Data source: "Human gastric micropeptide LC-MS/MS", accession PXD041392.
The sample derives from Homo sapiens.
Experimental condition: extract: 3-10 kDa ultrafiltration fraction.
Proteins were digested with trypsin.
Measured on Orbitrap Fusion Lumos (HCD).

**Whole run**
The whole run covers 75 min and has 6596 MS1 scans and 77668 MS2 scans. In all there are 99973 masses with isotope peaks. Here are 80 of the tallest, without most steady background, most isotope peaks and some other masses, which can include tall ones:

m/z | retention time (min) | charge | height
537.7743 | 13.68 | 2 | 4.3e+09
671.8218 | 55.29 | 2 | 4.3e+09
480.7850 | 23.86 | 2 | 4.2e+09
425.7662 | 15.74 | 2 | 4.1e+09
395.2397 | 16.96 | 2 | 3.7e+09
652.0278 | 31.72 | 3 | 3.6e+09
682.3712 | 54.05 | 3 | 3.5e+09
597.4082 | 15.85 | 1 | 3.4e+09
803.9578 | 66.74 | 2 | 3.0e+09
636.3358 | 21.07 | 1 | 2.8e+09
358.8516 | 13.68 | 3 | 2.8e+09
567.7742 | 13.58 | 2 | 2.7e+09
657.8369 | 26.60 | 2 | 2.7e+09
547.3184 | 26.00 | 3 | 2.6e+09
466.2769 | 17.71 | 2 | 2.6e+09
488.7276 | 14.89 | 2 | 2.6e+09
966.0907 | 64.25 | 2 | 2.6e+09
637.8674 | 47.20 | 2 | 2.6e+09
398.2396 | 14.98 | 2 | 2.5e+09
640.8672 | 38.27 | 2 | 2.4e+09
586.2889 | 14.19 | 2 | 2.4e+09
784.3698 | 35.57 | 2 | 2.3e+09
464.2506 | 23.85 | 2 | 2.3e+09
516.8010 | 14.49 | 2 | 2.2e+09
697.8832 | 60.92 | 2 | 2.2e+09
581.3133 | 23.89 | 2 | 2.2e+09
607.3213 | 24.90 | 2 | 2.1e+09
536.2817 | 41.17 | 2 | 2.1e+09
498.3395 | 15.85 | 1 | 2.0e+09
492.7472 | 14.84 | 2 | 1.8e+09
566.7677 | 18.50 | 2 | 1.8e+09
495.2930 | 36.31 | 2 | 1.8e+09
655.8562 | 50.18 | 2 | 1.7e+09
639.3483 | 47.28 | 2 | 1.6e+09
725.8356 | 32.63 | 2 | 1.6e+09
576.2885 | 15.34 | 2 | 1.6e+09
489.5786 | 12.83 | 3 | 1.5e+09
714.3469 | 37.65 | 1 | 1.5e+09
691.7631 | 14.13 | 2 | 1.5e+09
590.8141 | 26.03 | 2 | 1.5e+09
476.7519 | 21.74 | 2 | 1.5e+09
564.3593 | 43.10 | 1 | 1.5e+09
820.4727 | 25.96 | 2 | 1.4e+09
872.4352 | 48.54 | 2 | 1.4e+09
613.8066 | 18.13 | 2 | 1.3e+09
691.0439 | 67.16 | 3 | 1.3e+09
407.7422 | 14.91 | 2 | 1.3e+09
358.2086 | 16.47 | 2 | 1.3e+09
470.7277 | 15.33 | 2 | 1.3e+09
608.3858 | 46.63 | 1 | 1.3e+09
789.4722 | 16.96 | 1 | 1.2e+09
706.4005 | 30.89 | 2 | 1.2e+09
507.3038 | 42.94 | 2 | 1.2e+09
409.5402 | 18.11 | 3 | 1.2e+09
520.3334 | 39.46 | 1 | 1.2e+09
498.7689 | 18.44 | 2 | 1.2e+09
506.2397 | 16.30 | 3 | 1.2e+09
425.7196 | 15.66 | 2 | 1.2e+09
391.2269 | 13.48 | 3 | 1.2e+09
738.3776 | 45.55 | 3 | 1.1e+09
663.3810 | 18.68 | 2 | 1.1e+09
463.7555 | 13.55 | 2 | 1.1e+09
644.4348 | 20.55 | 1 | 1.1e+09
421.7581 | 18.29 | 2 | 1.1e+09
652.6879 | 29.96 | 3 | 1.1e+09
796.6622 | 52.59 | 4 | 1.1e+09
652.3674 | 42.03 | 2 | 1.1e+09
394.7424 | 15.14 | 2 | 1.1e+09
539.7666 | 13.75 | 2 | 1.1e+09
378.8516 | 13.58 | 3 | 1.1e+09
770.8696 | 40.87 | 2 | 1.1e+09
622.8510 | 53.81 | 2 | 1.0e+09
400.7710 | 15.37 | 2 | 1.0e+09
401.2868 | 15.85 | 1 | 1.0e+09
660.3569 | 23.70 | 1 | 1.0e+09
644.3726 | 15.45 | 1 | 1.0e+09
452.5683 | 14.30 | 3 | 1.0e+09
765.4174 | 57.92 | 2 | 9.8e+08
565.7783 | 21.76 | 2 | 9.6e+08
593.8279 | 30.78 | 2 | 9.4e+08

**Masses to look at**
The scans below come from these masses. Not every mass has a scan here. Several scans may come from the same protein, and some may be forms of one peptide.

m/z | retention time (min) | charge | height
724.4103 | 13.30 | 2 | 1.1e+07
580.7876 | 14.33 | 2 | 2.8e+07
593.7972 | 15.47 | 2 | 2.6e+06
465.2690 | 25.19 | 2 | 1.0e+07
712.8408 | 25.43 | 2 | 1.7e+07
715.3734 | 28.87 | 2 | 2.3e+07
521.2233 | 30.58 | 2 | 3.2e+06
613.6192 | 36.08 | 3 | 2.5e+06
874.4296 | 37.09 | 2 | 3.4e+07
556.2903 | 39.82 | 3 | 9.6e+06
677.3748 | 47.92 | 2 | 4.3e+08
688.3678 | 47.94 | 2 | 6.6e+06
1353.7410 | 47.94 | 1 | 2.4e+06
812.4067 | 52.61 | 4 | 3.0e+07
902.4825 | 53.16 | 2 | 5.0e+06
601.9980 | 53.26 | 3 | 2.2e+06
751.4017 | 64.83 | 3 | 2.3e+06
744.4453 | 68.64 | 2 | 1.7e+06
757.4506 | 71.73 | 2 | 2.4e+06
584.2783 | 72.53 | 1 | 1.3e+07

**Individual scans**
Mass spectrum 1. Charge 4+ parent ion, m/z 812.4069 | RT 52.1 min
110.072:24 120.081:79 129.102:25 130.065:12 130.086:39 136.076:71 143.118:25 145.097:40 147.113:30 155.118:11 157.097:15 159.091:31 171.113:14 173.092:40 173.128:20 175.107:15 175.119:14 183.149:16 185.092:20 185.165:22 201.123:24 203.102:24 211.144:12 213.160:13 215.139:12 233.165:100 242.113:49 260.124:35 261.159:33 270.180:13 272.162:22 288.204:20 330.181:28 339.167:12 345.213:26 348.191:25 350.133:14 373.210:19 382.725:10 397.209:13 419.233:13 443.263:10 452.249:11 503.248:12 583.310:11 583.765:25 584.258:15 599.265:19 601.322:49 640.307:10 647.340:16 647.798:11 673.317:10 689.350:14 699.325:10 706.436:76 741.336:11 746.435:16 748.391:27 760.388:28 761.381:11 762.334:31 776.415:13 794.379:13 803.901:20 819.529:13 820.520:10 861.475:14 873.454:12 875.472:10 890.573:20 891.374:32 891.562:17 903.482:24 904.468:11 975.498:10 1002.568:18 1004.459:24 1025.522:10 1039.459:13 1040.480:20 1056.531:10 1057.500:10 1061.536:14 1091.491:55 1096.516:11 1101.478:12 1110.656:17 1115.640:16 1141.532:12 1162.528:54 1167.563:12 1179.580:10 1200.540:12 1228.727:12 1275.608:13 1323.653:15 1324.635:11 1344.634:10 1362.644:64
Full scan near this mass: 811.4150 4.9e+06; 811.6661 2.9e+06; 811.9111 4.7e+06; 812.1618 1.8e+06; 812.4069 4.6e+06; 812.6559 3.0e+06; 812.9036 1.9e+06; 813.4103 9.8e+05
Peptide matches: {"TAVIDHHNYDISDLGQHTLIVADTENLLK with an M+1 precursor": "35%", "TAVIDHHNYDISDLGQ(+0.98)HTLIVADTENLLK": "30%"}
The extra dalton could be deamidation or an isotope peak.
From: Dolichyl-diphosphooligosaccharide--protein glycosyltransferase 48 kDa subunit (DDOST, P39656), if the peptide is right
Peak assignments for the leading candidate: imm(H) (110.072), y1-18 (129.102), y1-17 (130.086), imm(Y) (136.076), a2 (145.097), y1 (147.113), b2 (173.092), b3 (272.162), b10^2+ (583.765), b11^2+ (640.307), b18^3+ (673.317), b13^2+ (741.336), y8 (903.482), b19-17^2+ (1057.500), y10 (1115.640), y11 (1228.727)

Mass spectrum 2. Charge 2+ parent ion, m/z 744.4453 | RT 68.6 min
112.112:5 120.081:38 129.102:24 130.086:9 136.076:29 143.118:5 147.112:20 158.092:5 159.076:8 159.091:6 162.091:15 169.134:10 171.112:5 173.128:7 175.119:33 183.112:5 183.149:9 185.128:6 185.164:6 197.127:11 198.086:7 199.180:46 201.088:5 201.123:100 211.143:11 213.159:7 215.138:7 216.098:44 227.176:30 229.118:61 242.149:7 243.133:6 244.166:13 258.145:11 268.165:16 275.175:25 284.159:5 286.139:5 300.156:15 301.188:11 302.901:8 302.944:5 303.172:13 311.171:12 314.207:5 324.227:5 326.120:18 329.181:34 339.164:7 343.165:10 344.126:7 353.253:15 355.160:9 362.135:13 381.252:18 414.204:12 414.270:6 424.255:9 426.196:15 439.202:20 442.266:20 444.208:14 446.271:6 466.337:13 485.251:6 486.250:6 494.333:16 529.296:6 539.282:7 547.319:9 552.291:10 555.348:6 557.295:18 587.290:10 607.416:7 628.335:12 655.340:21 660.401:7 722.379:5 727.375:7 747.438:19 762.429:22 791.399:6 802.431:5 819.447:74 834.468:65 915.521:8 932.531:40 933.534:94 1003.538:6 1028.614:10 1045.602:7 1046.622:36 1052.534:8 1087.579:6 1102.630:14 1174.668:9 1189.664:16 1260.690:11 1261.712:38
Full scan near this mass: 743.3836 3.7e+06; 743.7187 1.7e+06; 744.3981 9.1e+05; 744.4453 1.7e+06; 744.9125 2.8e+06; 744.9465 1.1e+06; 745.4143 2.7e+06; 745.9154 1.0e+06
Peptide matches: {"LISQIVSSITASLR": "99%"}
From: Tubulin alpha-1B chain (TUBA1B, P68363) (or a close relative)
Peak assignments: y1-17 (158.092), y1 (175.119), a2 (199.180), b2 (227.176), internal ISQ-18 (311.171), b3 (314.207), internal ISQ (329.181), a4 (414.270), b4-18 (424.255), b4 (442.266), y4 (446.271), y5 (547.319), b5 (555.348), y6 (660.401), y7 (747.438), y8 (834.468), y9-18 (915.521), y9 (933.534), y10-18 (1028.614), y10 (1046.622), y11 (1174.668), y12 (1261.712)

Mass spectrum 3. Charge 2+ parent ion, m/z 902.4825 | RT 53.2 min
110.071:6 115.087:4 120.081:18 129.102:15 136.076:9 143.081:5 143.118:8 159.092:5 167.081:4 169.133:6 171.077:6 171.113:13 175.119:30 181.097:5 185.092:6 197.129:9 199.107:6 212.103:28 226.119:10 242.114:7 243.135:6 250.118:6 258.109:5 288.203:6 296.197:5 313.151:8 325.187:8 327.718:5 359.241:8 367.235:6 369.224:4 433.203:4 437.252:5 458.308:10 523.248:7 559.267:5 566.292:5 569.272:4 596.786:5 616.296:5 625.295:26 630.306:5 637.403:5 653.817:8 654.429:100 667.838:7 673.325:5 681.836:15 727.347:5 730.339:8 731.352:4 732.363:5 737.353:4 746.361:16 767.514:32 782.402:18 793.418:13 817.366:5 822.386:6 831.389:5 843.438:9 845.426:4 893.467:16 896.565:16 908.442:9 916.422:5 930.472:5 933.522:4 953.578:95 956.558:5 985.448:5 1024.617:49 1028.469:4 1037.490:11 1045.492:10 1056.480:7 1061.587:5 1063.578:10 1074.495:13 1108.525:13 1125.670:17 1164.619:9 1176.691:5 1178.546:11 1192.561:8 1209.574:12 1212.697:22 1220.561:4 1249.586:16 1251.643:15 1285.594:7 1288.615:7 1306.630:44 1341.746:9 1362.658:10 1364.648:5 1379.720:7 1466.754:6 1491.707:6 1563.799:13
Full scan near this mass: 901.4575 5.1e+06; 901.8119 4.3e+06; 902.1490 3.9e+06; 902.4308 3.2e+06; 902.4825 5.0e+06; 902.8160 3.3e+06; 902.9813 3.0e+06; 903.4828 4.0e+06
Peptide matches: {"(+26.02)-AQWFAIQHISLNPPR": "40%", "LEPNAQAQMYRLTLR": "5%"}
More than one peptide fits the precursor and some of the fragments.
From: Eosinophil cationic protein (RNASE3, P12724), if the peptide is right
Peak assignments for the leading candidate: imm(H) (110.071), imm(F) (120.081), imm(W) (159.092), y1 (175.119), b2 (226.119), y3 (369.224), b4 (559.267), b5 (630.306), y8 (933.522), y9 (1061.587)

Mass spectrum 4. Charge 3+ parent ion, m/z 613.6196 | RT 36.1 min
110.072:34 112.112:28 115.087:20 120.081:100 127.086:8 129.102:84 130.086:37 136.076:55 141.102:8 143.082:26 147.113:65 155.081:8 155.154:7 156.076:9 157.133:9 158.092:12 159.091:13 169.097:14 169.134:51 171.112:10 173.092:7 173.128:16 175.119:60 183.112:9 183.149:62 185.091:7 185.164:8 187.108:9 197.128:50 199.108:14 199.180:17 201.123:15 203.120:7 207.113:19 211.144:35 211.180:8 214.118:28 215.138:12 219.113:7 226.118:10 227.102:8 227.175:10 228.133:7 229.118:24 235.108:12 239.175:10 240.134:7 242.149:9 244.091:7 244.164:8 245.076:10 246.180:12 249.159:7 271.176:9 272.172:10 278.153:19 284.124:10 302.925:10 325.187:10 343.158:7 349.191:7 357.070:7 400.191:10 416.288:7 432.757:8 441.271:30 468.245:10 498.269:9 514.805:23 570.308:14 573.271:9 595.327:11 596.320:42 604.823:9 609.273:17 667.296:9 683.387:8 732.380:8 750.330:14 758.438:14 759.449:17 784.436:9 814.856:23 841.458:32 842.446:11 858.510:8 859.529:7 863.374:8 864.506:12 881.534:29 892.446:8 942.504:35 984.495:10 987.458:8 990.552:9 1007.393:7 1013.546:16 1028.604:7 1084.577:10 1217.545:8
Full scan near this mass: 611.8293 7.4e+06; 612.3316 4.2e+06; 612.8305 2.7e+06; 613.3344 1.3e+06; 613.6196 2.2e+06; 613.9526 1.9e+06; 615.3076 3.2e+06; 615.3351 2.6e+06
Peptide matches: {"(+26.02)-LAEQAERYDDMAAAMK": "35%"}
From: 14-3-3 protein beta/alpha (YWHAB, P31946) (or a close relative), if the peptide is right
Peak assignments: a1 (112.112), y1-18 (129.102), y1-17 (130.086), imm(Y) (136.076), y1 (147.113), a2 (183.149), b2 (211.144), internal AAA (214.118), y2 (278.153), y3 (349.191), b4 (468.245), b10^2+ (609.273), y13^2+ (750.330), y14^2+ (814.856), b10 (1217.545)

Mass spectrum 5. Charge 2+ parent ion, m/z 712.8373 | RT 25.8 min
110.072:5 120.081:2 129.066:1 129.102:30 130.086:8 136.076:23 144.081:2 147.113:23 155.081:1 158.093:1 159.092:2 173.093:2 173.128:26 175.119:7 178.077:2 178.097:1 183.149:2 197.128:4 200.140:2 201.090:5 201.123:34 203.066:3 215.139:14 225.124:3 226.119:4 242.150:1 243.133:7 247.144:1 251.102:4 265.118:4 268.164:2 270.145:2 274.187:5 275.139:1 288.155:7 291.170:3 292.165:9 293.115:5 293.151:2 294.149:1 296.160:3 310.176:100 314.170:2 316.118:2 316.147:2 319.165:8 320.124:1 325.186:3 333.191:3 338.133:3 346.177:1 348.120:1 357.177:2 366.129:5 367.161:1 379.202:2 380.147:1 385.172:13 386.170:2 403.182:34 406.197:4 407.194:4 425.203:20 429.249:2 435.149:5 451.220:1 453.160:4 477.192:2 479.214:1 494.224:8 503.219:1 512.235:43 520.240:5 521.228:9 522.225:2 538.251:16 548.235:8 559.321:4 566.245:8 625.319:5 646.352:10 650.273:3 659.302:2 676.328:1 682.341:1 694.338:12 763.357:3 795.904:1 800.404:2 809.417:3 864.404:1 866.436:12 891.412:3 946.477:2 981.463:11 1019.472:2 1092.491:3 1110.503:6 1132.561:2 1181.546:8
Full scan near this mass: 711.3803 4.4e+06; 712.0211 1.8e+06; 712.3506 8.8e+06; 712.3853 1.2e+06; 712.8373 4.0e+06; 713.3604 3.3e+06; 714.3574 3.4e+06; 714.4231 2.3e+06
Peptide matches: {"YELQQLEGSSDR": "90%"}
From: DNA repair protein RAD50 (RAD50, Q92878)
Peak assignments: imm(Y) (136.076), y1-17 (158.093), y1 (175.119), a2 (265.118), b2 (293.115), b3 (406.197), y5-18 (503.219), y5 (521.228), y6 (650.273), y7 (763.357), y8 (891.412), y9 (1019.472), y10 (1132.561)
Probable co-eluting peptide: ELAEDGYSGVEVR, charge 2, m/z 712.34; its peaks: b2 (243.133), y2 (274.187), b3 (314.170), y5 (559.321), y6 (646.352), y7 (809.417), y8 (866.436), y9 (981.463), y10 (1110.503), y11 (1181.546)

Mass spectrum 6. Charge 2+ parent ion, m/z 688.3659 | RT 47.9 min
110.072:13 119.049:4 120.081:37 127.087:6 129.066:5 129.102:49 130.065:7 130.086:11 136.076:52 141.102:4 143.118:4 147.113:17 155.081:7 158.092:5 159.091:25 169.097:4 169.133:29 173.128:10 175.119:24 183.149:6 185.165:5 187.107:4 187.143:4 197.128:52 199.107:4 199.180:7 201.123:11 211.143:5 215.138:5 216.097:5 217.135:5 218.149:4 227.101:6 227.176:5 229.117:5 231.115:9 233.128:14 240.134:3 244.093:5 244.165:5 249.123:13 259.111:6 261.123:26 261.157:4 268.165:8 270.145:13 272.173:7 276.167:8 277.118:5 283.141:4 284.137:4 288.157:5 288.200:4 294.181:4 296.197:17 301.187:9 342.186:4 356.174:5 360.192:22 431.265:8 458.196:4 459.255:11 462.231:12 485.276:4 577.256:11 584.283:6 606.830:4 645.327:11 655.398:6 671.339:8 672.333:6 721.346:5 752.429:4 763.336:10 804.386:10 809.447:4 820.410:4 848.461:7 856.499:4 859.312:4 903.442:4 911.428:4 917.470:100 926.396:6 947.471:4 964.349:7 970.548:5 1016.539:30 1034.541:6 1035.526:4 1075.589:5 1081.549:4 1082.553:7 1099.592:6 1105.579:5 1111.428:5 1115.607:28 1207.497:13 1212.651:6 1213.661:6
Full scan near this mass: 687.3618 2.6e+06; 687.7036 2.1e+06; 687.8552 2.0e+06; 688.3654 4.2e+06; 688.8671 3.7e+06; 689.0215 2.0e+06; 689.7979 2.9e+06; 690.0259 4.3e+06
Peptide matches: {"YPVVPVHLDTTI with a sodium ion in place of a proton (+21.982 Da); the site is not settled": "90%"}
From: Eosinophil cationic protein (RNASE3, P12724)
Peak assignments: imm(H) (110.072), imm(Y) (136.076), y2-18 (215.138), a2 (233.128), b2 (261.123), internal PVV (296.197), b3-18 (342.186), b3 (360.192), a4 (431.265), b4 (459.255), y5 (584.283), y11^2+ (606.830), y6 (721.346), y7 (820.410), y8 (917.470), y9 (1016.539), y10 (1115.607), y11 (1212.651), y11 isotope (1213.661)

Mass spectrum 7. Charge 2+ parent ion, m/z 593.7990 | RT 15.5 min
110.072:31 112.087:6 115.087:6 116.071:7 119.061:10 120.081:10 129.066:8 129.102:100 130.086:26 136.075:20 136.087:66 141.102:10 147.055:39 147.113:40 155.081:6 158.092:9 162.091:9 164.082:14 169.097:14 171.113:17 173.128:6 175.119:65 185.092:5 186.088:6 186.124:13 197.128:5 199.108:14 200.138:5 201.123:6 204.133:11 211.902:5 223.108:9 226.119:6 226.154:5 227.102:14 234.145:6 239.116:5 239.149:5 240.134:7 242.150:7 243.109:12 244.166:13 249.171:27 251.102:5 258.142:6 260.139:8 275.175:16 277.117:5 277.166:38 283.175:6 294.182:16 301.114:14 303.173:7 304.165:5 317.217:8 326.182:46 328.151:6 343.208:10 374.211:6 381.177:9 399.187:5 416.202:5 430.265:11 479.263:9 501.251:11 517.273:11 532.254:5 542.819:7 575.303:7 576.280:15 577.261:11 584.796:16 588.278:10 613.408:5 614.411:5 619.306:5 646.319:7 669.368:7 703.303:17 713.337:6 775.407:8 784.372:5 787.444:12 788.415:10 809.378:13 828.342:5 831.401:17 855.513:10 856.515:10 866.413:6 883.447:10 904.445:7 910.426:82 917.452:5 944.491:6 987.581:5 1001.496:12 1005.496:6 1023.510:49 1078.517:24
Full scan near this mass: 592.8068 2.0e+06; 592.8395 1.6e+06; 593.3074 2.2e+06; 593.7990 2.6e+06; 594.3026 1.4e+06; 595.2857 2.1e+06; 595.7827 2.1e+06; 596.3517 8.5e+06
Peptide matches: {"(+26.02)-HLTYENVER": "65%"}
From: Ras-related protein Rab-11B (RAB11B, Q15907) (or a close relative), if the peptide is right
Peak assignments: imm(H) (110.072), imm(R-17) (112.087), imm(Y) (136.075), a1 (136.087), y1-17 (158.092), b1 (164.082), y1 (175.119), a2 (249.171), b2 (277.166), y2 (304.165), y4 (517.273), prec-18^2+ (584.796), y5 (646.319), y6 (809.378), y7 (910.426), y8-18 (1005.496), y8 (1023.510)

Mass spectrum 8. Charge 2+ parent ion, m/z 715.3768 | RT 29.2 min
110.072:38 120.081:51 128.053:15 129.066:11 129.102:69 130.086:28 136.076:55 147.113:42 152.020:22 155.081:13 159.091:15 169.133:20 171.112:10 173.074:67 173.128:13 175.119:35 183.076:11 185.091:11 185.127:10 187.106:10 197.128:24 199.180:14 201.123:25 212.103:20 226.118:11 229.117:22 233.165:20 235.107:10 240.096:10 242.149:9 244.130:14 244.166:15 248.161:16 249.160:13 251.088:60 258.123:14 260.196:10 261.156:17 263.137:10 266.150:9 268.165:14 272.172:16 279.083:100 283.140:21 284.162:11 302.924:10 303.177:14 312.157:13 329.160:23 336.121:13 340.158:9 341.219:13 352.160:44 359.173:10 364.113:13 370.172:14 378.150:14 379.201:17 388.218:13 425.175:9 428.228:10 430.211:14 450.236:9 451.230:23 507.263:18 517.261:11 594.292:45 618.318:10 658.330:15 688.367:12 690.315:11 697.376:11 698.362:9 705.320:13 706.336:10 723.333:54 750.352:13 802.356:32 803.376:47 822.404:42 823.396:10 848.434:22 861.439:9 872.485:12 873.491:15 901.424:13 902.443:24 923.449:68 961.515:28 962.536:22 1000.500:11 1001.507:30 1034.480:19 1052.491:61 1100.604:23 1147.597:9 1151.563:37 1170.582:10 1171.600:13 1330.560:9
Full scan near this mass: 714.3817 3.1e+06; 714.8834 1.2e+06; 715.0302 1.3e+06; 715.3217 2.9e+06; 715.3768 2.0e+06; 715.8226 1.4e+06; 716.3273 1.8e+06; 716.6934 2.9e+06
Peptide matches: {"(+26.02)-AGQSVIGLQMGTNK": "40%"}
From: Calponin-3 (CNN3, Q15417), if the peptide is right
Peak assignments: y1-18 (129.102), y1-17 (130.086), y1 (147.113), b2 (155.081), y2-17 (244.130), y2 (261.156), b3 (283.140), b4-18 (352.160), b4 (370.172), b5-18 (451.230), y8 (848.434), y9 (961.515)

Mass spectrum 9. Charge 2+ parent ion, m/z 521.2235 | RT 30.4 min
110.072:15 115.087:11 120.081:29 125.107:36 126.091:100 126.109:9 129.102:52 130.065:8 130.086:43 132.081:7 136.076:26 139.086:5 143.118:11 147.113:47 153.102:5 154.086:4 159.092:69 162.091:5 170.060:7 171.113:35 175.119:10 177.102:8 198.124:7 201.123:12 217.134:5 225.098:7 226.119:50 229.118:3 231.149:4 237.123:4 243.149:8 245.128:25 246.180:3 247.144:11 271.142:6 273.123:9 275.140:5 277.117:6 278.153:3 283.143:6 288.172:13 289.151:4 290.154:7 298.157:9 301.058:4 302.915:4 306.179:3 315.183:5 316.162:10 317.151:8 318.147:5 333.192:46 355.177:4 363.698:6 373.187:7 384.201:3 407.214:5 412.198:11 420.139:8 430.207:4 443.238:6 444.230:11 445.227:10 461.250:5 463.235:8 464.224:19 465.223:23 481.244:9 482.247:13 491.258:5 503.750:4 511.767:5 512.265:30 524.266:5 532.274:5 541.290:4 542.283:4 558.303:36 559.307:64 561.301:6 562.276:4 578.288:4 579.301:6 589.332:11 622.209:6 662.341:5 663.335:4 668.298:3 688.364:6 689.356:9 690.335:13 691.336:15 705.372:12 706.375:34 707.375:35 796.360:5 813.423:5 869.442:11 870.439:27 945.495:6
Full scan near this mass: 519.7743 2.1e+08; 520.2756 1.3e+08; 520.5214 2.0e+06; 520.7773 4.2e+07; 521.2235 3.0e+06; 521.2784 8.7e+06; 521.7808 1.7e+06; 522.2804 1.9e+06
Peptide matches: {"(+26.02)-YDDMAAAMK": "40%"}
From: 14-3-3 protein beta/alpha (YWHAB, P31946) (or a close relative), if the peptide is right
Peak assignments: y1-18 (129.102), y1-17 (130.086), imm(Y) (136.076), y1 (147.113), a1 (162.091), a2 (277.117), y2 (278.153), b3 (420.139), y5 (491.258), b5 (622.209)

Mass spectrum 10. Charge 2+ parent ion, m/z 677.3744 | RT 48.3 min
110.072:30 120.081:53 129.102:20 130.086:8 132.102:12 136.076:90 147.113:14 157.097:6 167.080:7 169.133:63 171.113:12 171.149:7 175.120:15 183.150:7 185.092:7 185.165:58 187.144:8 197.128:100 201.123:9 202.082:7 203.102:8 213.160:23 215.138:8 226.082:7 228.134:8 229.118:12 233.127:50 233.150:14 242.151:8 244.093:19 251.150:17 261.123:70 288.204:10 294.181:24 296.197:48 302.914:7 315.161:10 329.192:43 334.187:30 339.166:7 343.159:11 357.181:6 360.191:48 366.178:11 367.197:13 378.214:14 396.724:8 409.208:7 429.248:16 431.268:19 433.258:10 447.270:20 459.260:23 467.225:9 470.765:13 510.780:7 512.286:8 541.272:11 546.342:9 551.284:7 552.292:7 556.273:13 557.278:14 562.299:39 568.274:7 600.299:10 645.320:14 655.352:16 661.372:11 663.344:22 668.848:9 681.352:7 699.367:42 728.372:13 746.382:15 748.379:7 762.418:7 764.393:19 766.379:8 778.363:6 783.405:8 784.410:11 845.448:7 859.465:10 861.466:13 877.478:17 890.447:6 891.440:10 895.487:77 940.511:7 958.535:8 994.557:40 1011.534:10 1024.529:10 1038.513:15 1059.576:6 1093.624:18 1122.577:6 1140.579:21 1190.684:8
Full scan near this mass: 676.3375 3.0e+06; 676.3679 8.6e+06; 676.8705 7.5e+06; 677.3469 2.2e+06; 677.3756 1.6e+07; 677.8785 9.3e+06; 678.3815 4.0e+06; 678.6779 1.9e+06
Compared with scan 6, the neutral mass is about 21.98 Da lighter. Shared peaks include scan 6's b2, b3 and b4. Moved by the same mass: that scan's y6 to 699.367, y8 to 895.487, y9 to 994.557, y10 to 1093.624, y11 to 1190.684.
Peptide matches: {"YPVVPVHLDTTI": "99%"}
From: Eosinophil cationic protein (RNASE3, P12724)
Peak assignments: imm(H) (110.072), y1 (132.102), imm(Y) (136.076), y2-18 (215.138), a2 (233.127), y2 (233.150), b2 (261.123), internal PVV (296.197), internal PVH (334.187), b3 (360.191), internal HLD (366.178), b7^2+ (396.724), a4 (431.268), internal VPVH (433.258), internal PVHL (447.270), b4 (459.260), internal HLDT (467.225), b9^2+ (510.780), b10-18^2+ (552.292), internal PVHLD (562.299), internal PVHLDT (663.344), y6-18 (681.352), y6 (699.367), y8-18 (877.478), y8 (895.487), y9 (994.557), y10 (1093.624), y11 (1190.684)

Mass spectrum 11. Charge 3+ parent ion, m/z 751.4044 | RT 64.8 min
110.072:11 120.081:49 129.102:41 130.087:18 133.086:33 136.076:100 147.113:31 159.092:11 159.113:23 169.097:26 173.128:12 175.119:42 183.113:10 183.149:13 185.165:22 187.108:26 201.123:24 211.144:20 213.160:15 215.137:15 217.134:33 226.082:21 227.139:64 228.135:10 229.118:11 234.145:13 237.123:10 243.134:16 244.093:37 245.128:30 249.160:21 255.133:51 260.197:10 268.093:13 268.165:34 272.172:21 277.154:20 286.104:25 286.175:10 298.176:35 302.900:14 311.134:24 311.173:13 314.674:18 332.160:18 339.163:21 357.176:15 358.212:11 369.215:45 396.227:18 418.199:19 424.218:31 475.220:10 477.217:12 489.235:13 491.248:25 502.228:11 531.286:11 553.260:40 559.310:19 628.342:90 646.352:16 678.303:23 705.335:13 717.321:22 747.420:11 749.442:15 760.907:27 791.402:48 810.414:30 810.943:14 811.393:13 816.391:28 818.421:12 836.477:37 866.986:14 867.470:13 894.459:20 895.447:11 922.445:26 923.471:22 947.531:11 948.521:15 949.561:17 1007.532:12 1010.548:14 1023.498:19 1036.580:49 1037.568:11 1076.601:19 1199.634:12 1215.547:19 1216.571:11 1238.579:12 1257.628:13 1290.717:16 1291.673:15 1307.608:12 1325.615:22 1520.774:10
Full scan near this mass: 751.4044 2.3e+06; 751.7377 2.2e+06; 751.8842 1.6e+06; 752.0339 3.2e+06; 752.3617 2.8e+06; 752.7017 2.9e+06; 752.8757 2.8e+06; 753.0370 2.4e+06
Peptide matches: {"ENLYLVTETLETVKEETLK": "99%"}
From: Gasdermin-B (GSDMB, Q8TAX9)
Peak assignments: y1-18 (129.102), y1-17 (130.087), imm(Y) (136.076), y1 (147.113), b2-18 (226.082), b2 (244.093), y2 (260.197), b3-18 (339.163), b3 (357.176), b4-18 (502.228), y6 (747.420), y13^2+ (760.907), y15^2+ (866.986), y8 (947.531), y16^2+ (948.521), y11 (1290.717)

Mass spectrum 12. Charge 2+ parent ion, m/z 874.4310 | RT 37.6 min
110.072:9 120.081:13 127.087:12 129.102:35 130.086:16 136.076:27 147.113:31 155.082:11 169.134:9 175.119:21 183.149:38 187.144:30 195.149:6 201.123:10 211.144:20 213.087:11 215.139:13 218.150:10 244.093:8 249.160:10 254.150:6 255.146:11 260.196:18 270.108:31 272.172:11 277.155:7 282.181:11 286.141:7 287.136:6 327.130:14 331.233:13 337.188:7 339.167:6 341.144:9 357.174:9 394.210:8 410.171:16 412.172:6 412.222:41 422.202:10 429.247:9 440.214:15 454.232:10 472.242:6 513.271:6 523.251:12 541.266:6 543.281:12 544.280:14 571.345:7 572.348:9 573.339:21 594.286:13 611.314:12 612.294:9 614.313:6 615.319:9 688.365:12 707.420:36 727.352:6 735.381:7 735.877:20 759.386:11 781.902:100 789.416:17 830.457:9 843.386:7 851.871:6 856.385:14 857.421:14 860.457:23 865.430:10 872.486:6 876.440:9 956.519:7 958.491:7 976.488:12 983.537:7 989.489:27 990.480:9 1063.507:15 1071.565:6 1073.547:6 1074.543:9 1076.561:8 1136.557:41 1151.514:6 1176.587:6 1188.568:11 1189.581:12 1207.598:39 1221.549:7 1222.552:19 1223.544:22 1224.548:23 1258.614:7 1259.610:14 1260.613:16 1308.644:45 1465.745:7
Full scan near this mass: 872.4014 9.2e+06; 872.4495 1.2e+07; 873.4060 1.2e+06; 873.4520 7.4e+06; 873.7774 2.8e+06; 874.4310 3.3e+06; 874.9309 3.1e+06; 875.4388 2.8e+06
Peptide matches: {"GPDGLTAFEATDNQAIK": "99%"}
From: Myotrophin (MTPN, P58546)
Peak assignments: imm(F) (120.081), a2 (127.087), y1-18 (129.102), y1-17 (130.086), y1 (147.113), b2 (155.082), y2 (260.196), b3 (270.108), internal DGL (286.141), b4 (327.130), y3 (331.233), a5 (412.222), b5-18 (422.202), b5 (440.214), b6-18 (523.251), b6 (541.266), y5 (573.339), b7-18 (594.286), b7 (612.294), y6 (688.365), y7 (789.416), prec-18^2+ (865.430), y9 (989.489), y10 (1136.557), y11-18 (1189.581), y11 (1207.598), y12 (1308.644)

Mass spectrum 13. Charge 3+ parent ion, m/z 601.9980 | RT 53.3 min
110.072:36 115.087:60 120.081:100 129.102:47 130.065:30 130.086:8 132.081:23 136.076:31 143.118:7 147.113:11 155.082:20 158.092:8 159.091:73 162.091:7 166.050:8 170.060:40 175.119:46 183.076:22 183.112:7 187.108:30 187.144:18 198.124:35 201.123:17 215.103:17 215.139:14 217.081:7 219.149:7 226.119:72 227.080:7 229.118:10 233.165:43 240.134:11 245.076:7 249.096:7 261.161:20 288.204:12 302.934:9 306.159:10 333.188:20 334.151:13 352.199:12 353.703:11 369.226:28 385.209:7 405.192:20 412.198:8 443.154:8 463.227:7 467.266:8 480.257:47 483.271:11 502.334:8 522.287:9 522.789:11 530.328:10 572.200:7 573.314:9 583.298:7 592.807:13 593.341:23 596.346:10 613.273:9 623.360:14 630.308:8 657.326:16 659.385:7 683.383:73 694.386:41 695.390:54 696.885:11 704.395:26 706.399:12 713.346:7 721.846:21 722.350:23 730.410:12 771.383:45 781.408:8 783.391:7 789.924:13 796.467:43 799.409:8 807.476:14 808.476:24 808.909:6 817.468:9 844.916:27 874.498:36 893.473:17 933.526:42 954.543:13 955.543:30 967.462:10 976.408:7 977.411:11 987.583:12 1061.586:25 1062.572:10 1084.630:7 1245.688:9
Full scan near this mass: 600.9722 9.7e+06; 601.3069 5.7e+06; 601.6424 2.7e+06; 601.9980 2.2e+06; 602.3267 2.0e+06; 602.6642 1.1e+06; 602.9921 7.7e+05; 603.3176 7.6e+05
Peptide matches: {"(+26.02)-AQWFAIQHISLNPPR": "85%"}
From: Eosinophil cationic protein (RNASE3, P12724)
Peak assignments: imm(H) (110.072), imm(F) (120.081), y1-17 (158.092), imm(W) (159.091), y1 (175.119), a2 (198.124), b2 (226.119), y6-18^2+ (333.188), y3-17 (352.199), y3 (369.226), internal WFA (405.192), b3 (412.198), y8^2+ (467.266), y4 (483.271), y9-18^2+ (522.287), y9-17^2+ (522.789), y5 (596.346), b5-17 (613.273), y11^2+ (623.360), b5 (630.308), y6 (683.383), y12^2+ (696.885), y13-17^2+ (781.408), y13^2+ (789.924), y7 (796.467), y8 (933.526), y9 (1061.586), y11 (1245.688)

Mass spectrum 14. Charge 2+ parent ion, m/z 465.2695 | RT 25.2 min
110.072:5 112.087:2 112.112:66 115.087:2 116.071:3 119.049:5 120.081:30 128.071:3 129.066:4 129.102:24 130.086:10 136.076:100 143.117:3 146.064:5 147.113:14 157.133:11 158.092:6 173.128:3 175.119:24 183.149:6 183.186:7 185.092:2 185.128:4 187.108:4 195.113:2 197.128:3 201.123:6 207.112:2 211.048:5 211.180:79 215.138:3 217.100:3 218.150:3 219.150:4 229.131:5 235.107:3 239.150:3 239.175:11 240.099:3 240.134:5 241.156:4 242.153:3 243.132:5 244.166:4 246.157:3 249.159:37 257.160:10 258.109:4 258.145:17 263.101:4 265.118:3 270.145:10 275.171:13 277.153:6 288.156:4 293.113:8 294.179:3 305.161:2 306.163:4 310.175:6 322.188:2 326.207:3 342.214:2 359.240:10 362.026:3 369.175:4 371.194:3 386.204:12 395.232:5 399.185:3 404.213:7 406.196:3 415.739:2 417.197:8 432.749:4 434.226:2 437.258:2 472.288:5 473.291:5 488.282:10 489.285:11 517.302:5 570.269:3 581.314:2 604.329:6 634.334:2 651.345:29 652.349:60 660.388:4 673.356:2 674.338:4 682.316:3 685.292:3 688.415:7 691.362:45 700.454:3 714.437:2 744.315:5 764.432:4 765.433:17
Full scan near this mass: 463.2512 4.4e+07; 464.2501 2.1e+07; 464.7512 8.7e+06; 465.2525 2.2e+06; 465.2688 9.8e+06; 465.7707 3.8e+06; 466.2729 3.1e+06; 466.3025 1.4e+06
Peptide matches: {"(+26.02)-VISSIEQK": "45%", "(+26.02)-VLSSIEQK": "45%"}
I/L variants: identical fragment masses.
From: 14-3-3 protein beta/alpha (YWHAB, P31946) (or a close relative)
Peak assignments for the leading candidate: y1-18 (129.102), y1-17 (130.086), y1 (147.113), a2 (211.180), b2 (239.175), y2-18 (257.160), y2-17 (258.145), internal ISS-18 (270.145), y2 (275.171), internal ISS (288.156), b3 (326.207), internal IEQ (371.194), y3-18 (386.204), b4-18 (395.232), y3 (404.213), internal SSIE (417.197), y4 (517.302), y5 (604.329), y6-18 (673.356), y6-17 (674.338), y6 (691.362)

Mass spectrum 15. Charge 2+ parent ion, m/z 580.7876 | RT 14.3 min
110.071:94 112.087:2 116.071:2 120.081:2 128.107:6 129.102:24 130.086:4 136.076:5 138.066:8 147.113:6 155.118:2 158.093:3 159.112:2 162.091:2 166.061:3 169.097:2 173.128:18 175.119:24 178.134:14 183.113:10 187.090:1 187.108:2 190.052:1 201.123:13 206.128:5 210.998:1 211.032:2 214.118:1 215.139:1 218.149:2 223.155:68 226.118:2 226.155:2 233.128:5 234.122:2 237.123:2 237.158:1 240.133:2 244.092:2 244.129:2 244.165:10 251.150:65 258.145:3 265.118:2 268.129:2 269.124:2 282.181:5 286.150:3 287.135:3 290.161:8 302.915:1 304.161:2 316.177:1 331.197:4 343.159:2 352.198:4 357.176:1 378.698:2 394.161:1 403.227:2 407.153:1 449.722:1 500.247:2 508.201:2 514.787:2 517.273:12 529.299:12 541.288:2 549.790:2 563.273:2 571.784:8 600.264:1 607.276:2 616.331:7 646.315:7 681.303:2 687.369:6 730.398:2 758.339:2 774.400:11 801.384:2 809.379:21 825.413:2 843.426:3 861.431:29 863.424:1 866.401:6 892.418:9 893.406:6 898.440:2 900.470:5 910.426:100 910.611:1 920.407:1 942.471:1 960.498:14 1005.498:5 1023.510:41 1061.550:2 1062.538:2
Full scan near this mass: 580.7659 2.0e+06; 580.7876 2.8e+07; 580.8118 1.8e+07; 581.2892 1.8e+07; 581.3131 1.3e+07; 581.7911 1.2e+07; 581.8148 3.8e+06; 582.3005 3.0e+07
Peptide matches: {"HLTYENVER": "99%"}
From: Ras-related protein Rab-11B (RAB11B, Q15907) (or a close relative)
Peak assignments: imm(H) (110.071), imm(R-17) (112.087), imm(Y) (136.076), y1-17 (158.093), y1 (175.119), internal NV (214.118), internal LT (215.139), a2 (223.155), internal TY-28 (237.123), internal EN (244.092), b2 (251.150), internal TY (265.118), y2-18 (286.150), y2-17 (287.135), y2 (304.161), internal ENV (343.159), b3 (352.198), internal TYE (394.161), y3 (403.227), internal YEN (407.153), y4-17 (500.247), internal TYEN (508.201), y4 (517.273), prec-18^2+ (571.784), y5 (646.315), b6 (758.339), y6 (809.379), y7-18 (892.418), y7-17 (893.406), y7 (910.426), y8-18 (1005.498), y8 (1023.510)

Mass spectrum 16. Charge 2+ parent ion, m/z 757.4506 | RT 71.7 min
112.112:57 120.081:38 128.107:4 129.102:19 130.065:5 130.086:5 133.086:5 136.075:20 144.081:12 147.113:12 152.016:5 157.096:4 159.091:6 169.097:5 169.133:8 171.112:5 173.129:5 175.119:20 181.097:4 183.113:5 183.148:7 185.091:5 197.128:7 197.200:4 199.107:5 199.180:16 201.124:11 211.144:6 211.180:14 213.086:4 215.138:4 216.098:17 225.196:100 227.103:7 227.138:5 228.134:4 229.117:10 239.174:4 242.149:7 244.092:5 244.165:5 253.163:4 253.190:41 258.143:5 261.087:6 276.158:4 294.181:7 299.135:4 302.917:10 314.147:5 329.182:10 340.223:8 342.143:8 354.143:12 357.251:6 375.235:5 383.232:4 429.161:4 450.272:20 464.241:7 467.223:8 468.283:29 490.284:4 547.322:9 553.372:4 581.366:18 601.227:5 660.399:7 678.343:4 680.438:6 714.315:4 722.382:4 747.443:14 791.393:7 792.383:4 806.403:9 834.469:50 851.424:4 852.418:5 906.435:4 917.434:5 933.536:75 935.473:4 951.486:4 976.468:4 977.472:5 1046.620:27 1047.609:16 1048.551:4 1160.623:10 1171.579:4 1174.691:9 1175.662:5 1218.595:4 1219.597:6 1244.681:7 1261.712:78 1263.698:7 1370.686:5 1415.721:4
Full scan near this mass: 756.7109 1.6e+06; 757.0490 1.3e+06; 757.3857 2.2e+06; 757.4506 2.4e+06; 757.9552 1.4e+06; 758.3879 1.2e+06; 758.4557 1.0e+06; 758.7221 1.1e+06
Compared with scan 2, this peptide measures about 26.01 Da heavier. Recurring here: scan 2's y1, y5, y6, y7, y8, y9, y10 and y12. Shifted by that mass: that scan's b2 to 253.190, b3 to 340.223, b4 to 468.283, b5 to 581.366.
Peptide matches: {"(+26.02)-LISQIVSSITASLR": "80%"}
From: Tubulin alpha-1B chain (TUBA1B, P68363) (or a close relative), if the peptide is right
Peak assignments: a1 (112.112), internal IS-28 (173.129), y1 (175.119), internal IS-18 (183.113), internal IT-18 (197.128), internal IS (201.124), internal IT (215.138), internal SQ (216.098), a2 (225.196), internal QI (242.149), b2 (253.190), internal ISQ (329.182), b3 (340.223), y3 (375.235), b4-18 (450.272), b4 (468.283), y5 (547.322), a5 (553.372), b5 (581.366), y6 (660.399), b6 (680.438), y7 (747.443), y8 (834.469), y9 (933.536), y10 (1046.620), y12-17 (1244.681), y12 (1261.712)

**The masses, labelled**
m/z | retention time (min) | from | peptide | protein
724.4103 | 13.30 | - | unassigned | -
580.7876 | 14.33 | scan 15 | HLTYENVER | RAB11B (or a close relative)
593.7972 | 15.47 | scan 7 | (+26.02)-HLTYENVER (uncertain) | RAB11B (or a close relative), if the peptide is right
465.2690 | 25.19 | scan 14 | (+26.02)-VISSIEQK (I or L uncertain) | YWHAB (or a close relative)
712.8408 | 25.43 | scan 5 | YELQQLEGSSDR | RAD50
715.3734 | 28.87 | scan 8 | (+26.02)-AGQSVIGLQMGTNK (only a guess) | CNN3, if the peptide is right
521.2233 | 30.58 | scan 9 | (+26.02)-YDDMAAAMK (only a guess) | YWHAB (or a close relative), if the peptide is right
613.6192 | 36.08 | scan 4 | (+26.02)-LAEQAERYDDMAAAMK (only a guess) | YWHAB (or a close relative), if the peptide is right
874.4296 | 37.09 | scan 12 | GPDGLTAFEATDNQAIK | MTPN
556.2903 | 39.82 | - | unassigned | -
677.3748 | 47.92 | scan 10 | YPVVPVHLDTTI | RNASE3
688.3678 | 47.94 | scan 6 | YPVVPVHLDTTI with a sodium ion in place of a proton (+21.982 Da); the site is not settled | RNASE3
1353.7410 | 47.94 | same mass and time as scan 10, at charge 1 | YPVVPVHLDTTI | RNASE3
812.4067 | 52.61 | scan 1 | TAVIDHHNYDISDLGQHTLIVADTENLLK with an M+1 precursor (only a guess) | DDOST, if the peptide is right
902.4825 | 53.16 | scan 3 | (+26.02)-AQWFAIQHISLNPPR (only a guess) | RNASE3, if the peptide is right
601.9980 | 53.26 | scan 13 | (+26.02)-AQWFAIQHISLNPPR | RNASE3
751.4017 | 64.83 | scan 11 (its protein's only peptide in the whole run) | ENLYLVTETLETVKEETLK | GSDMB (rests on one peptide)
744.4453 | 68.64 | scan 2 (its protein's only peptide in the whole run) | LISQIVSSITASLR | TUBA1B (or a close relative) (rests on one peptide)
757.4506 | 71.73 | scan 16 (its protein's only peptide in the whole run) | (+26.02)-LISQIVSSITASLR (uncertain) | TUBA1B (or a close relative), if the peptide is right (rests on one peptide)
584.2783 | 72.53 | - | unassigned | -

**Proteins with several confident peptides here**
- Scans 6, 10 and 13: 2 peptides of Eosinophil cationic protein (RNASE3, P12724). These scans cover residues 35-49 and 149-160 of its 160 residues. Scan 3 may belong here too.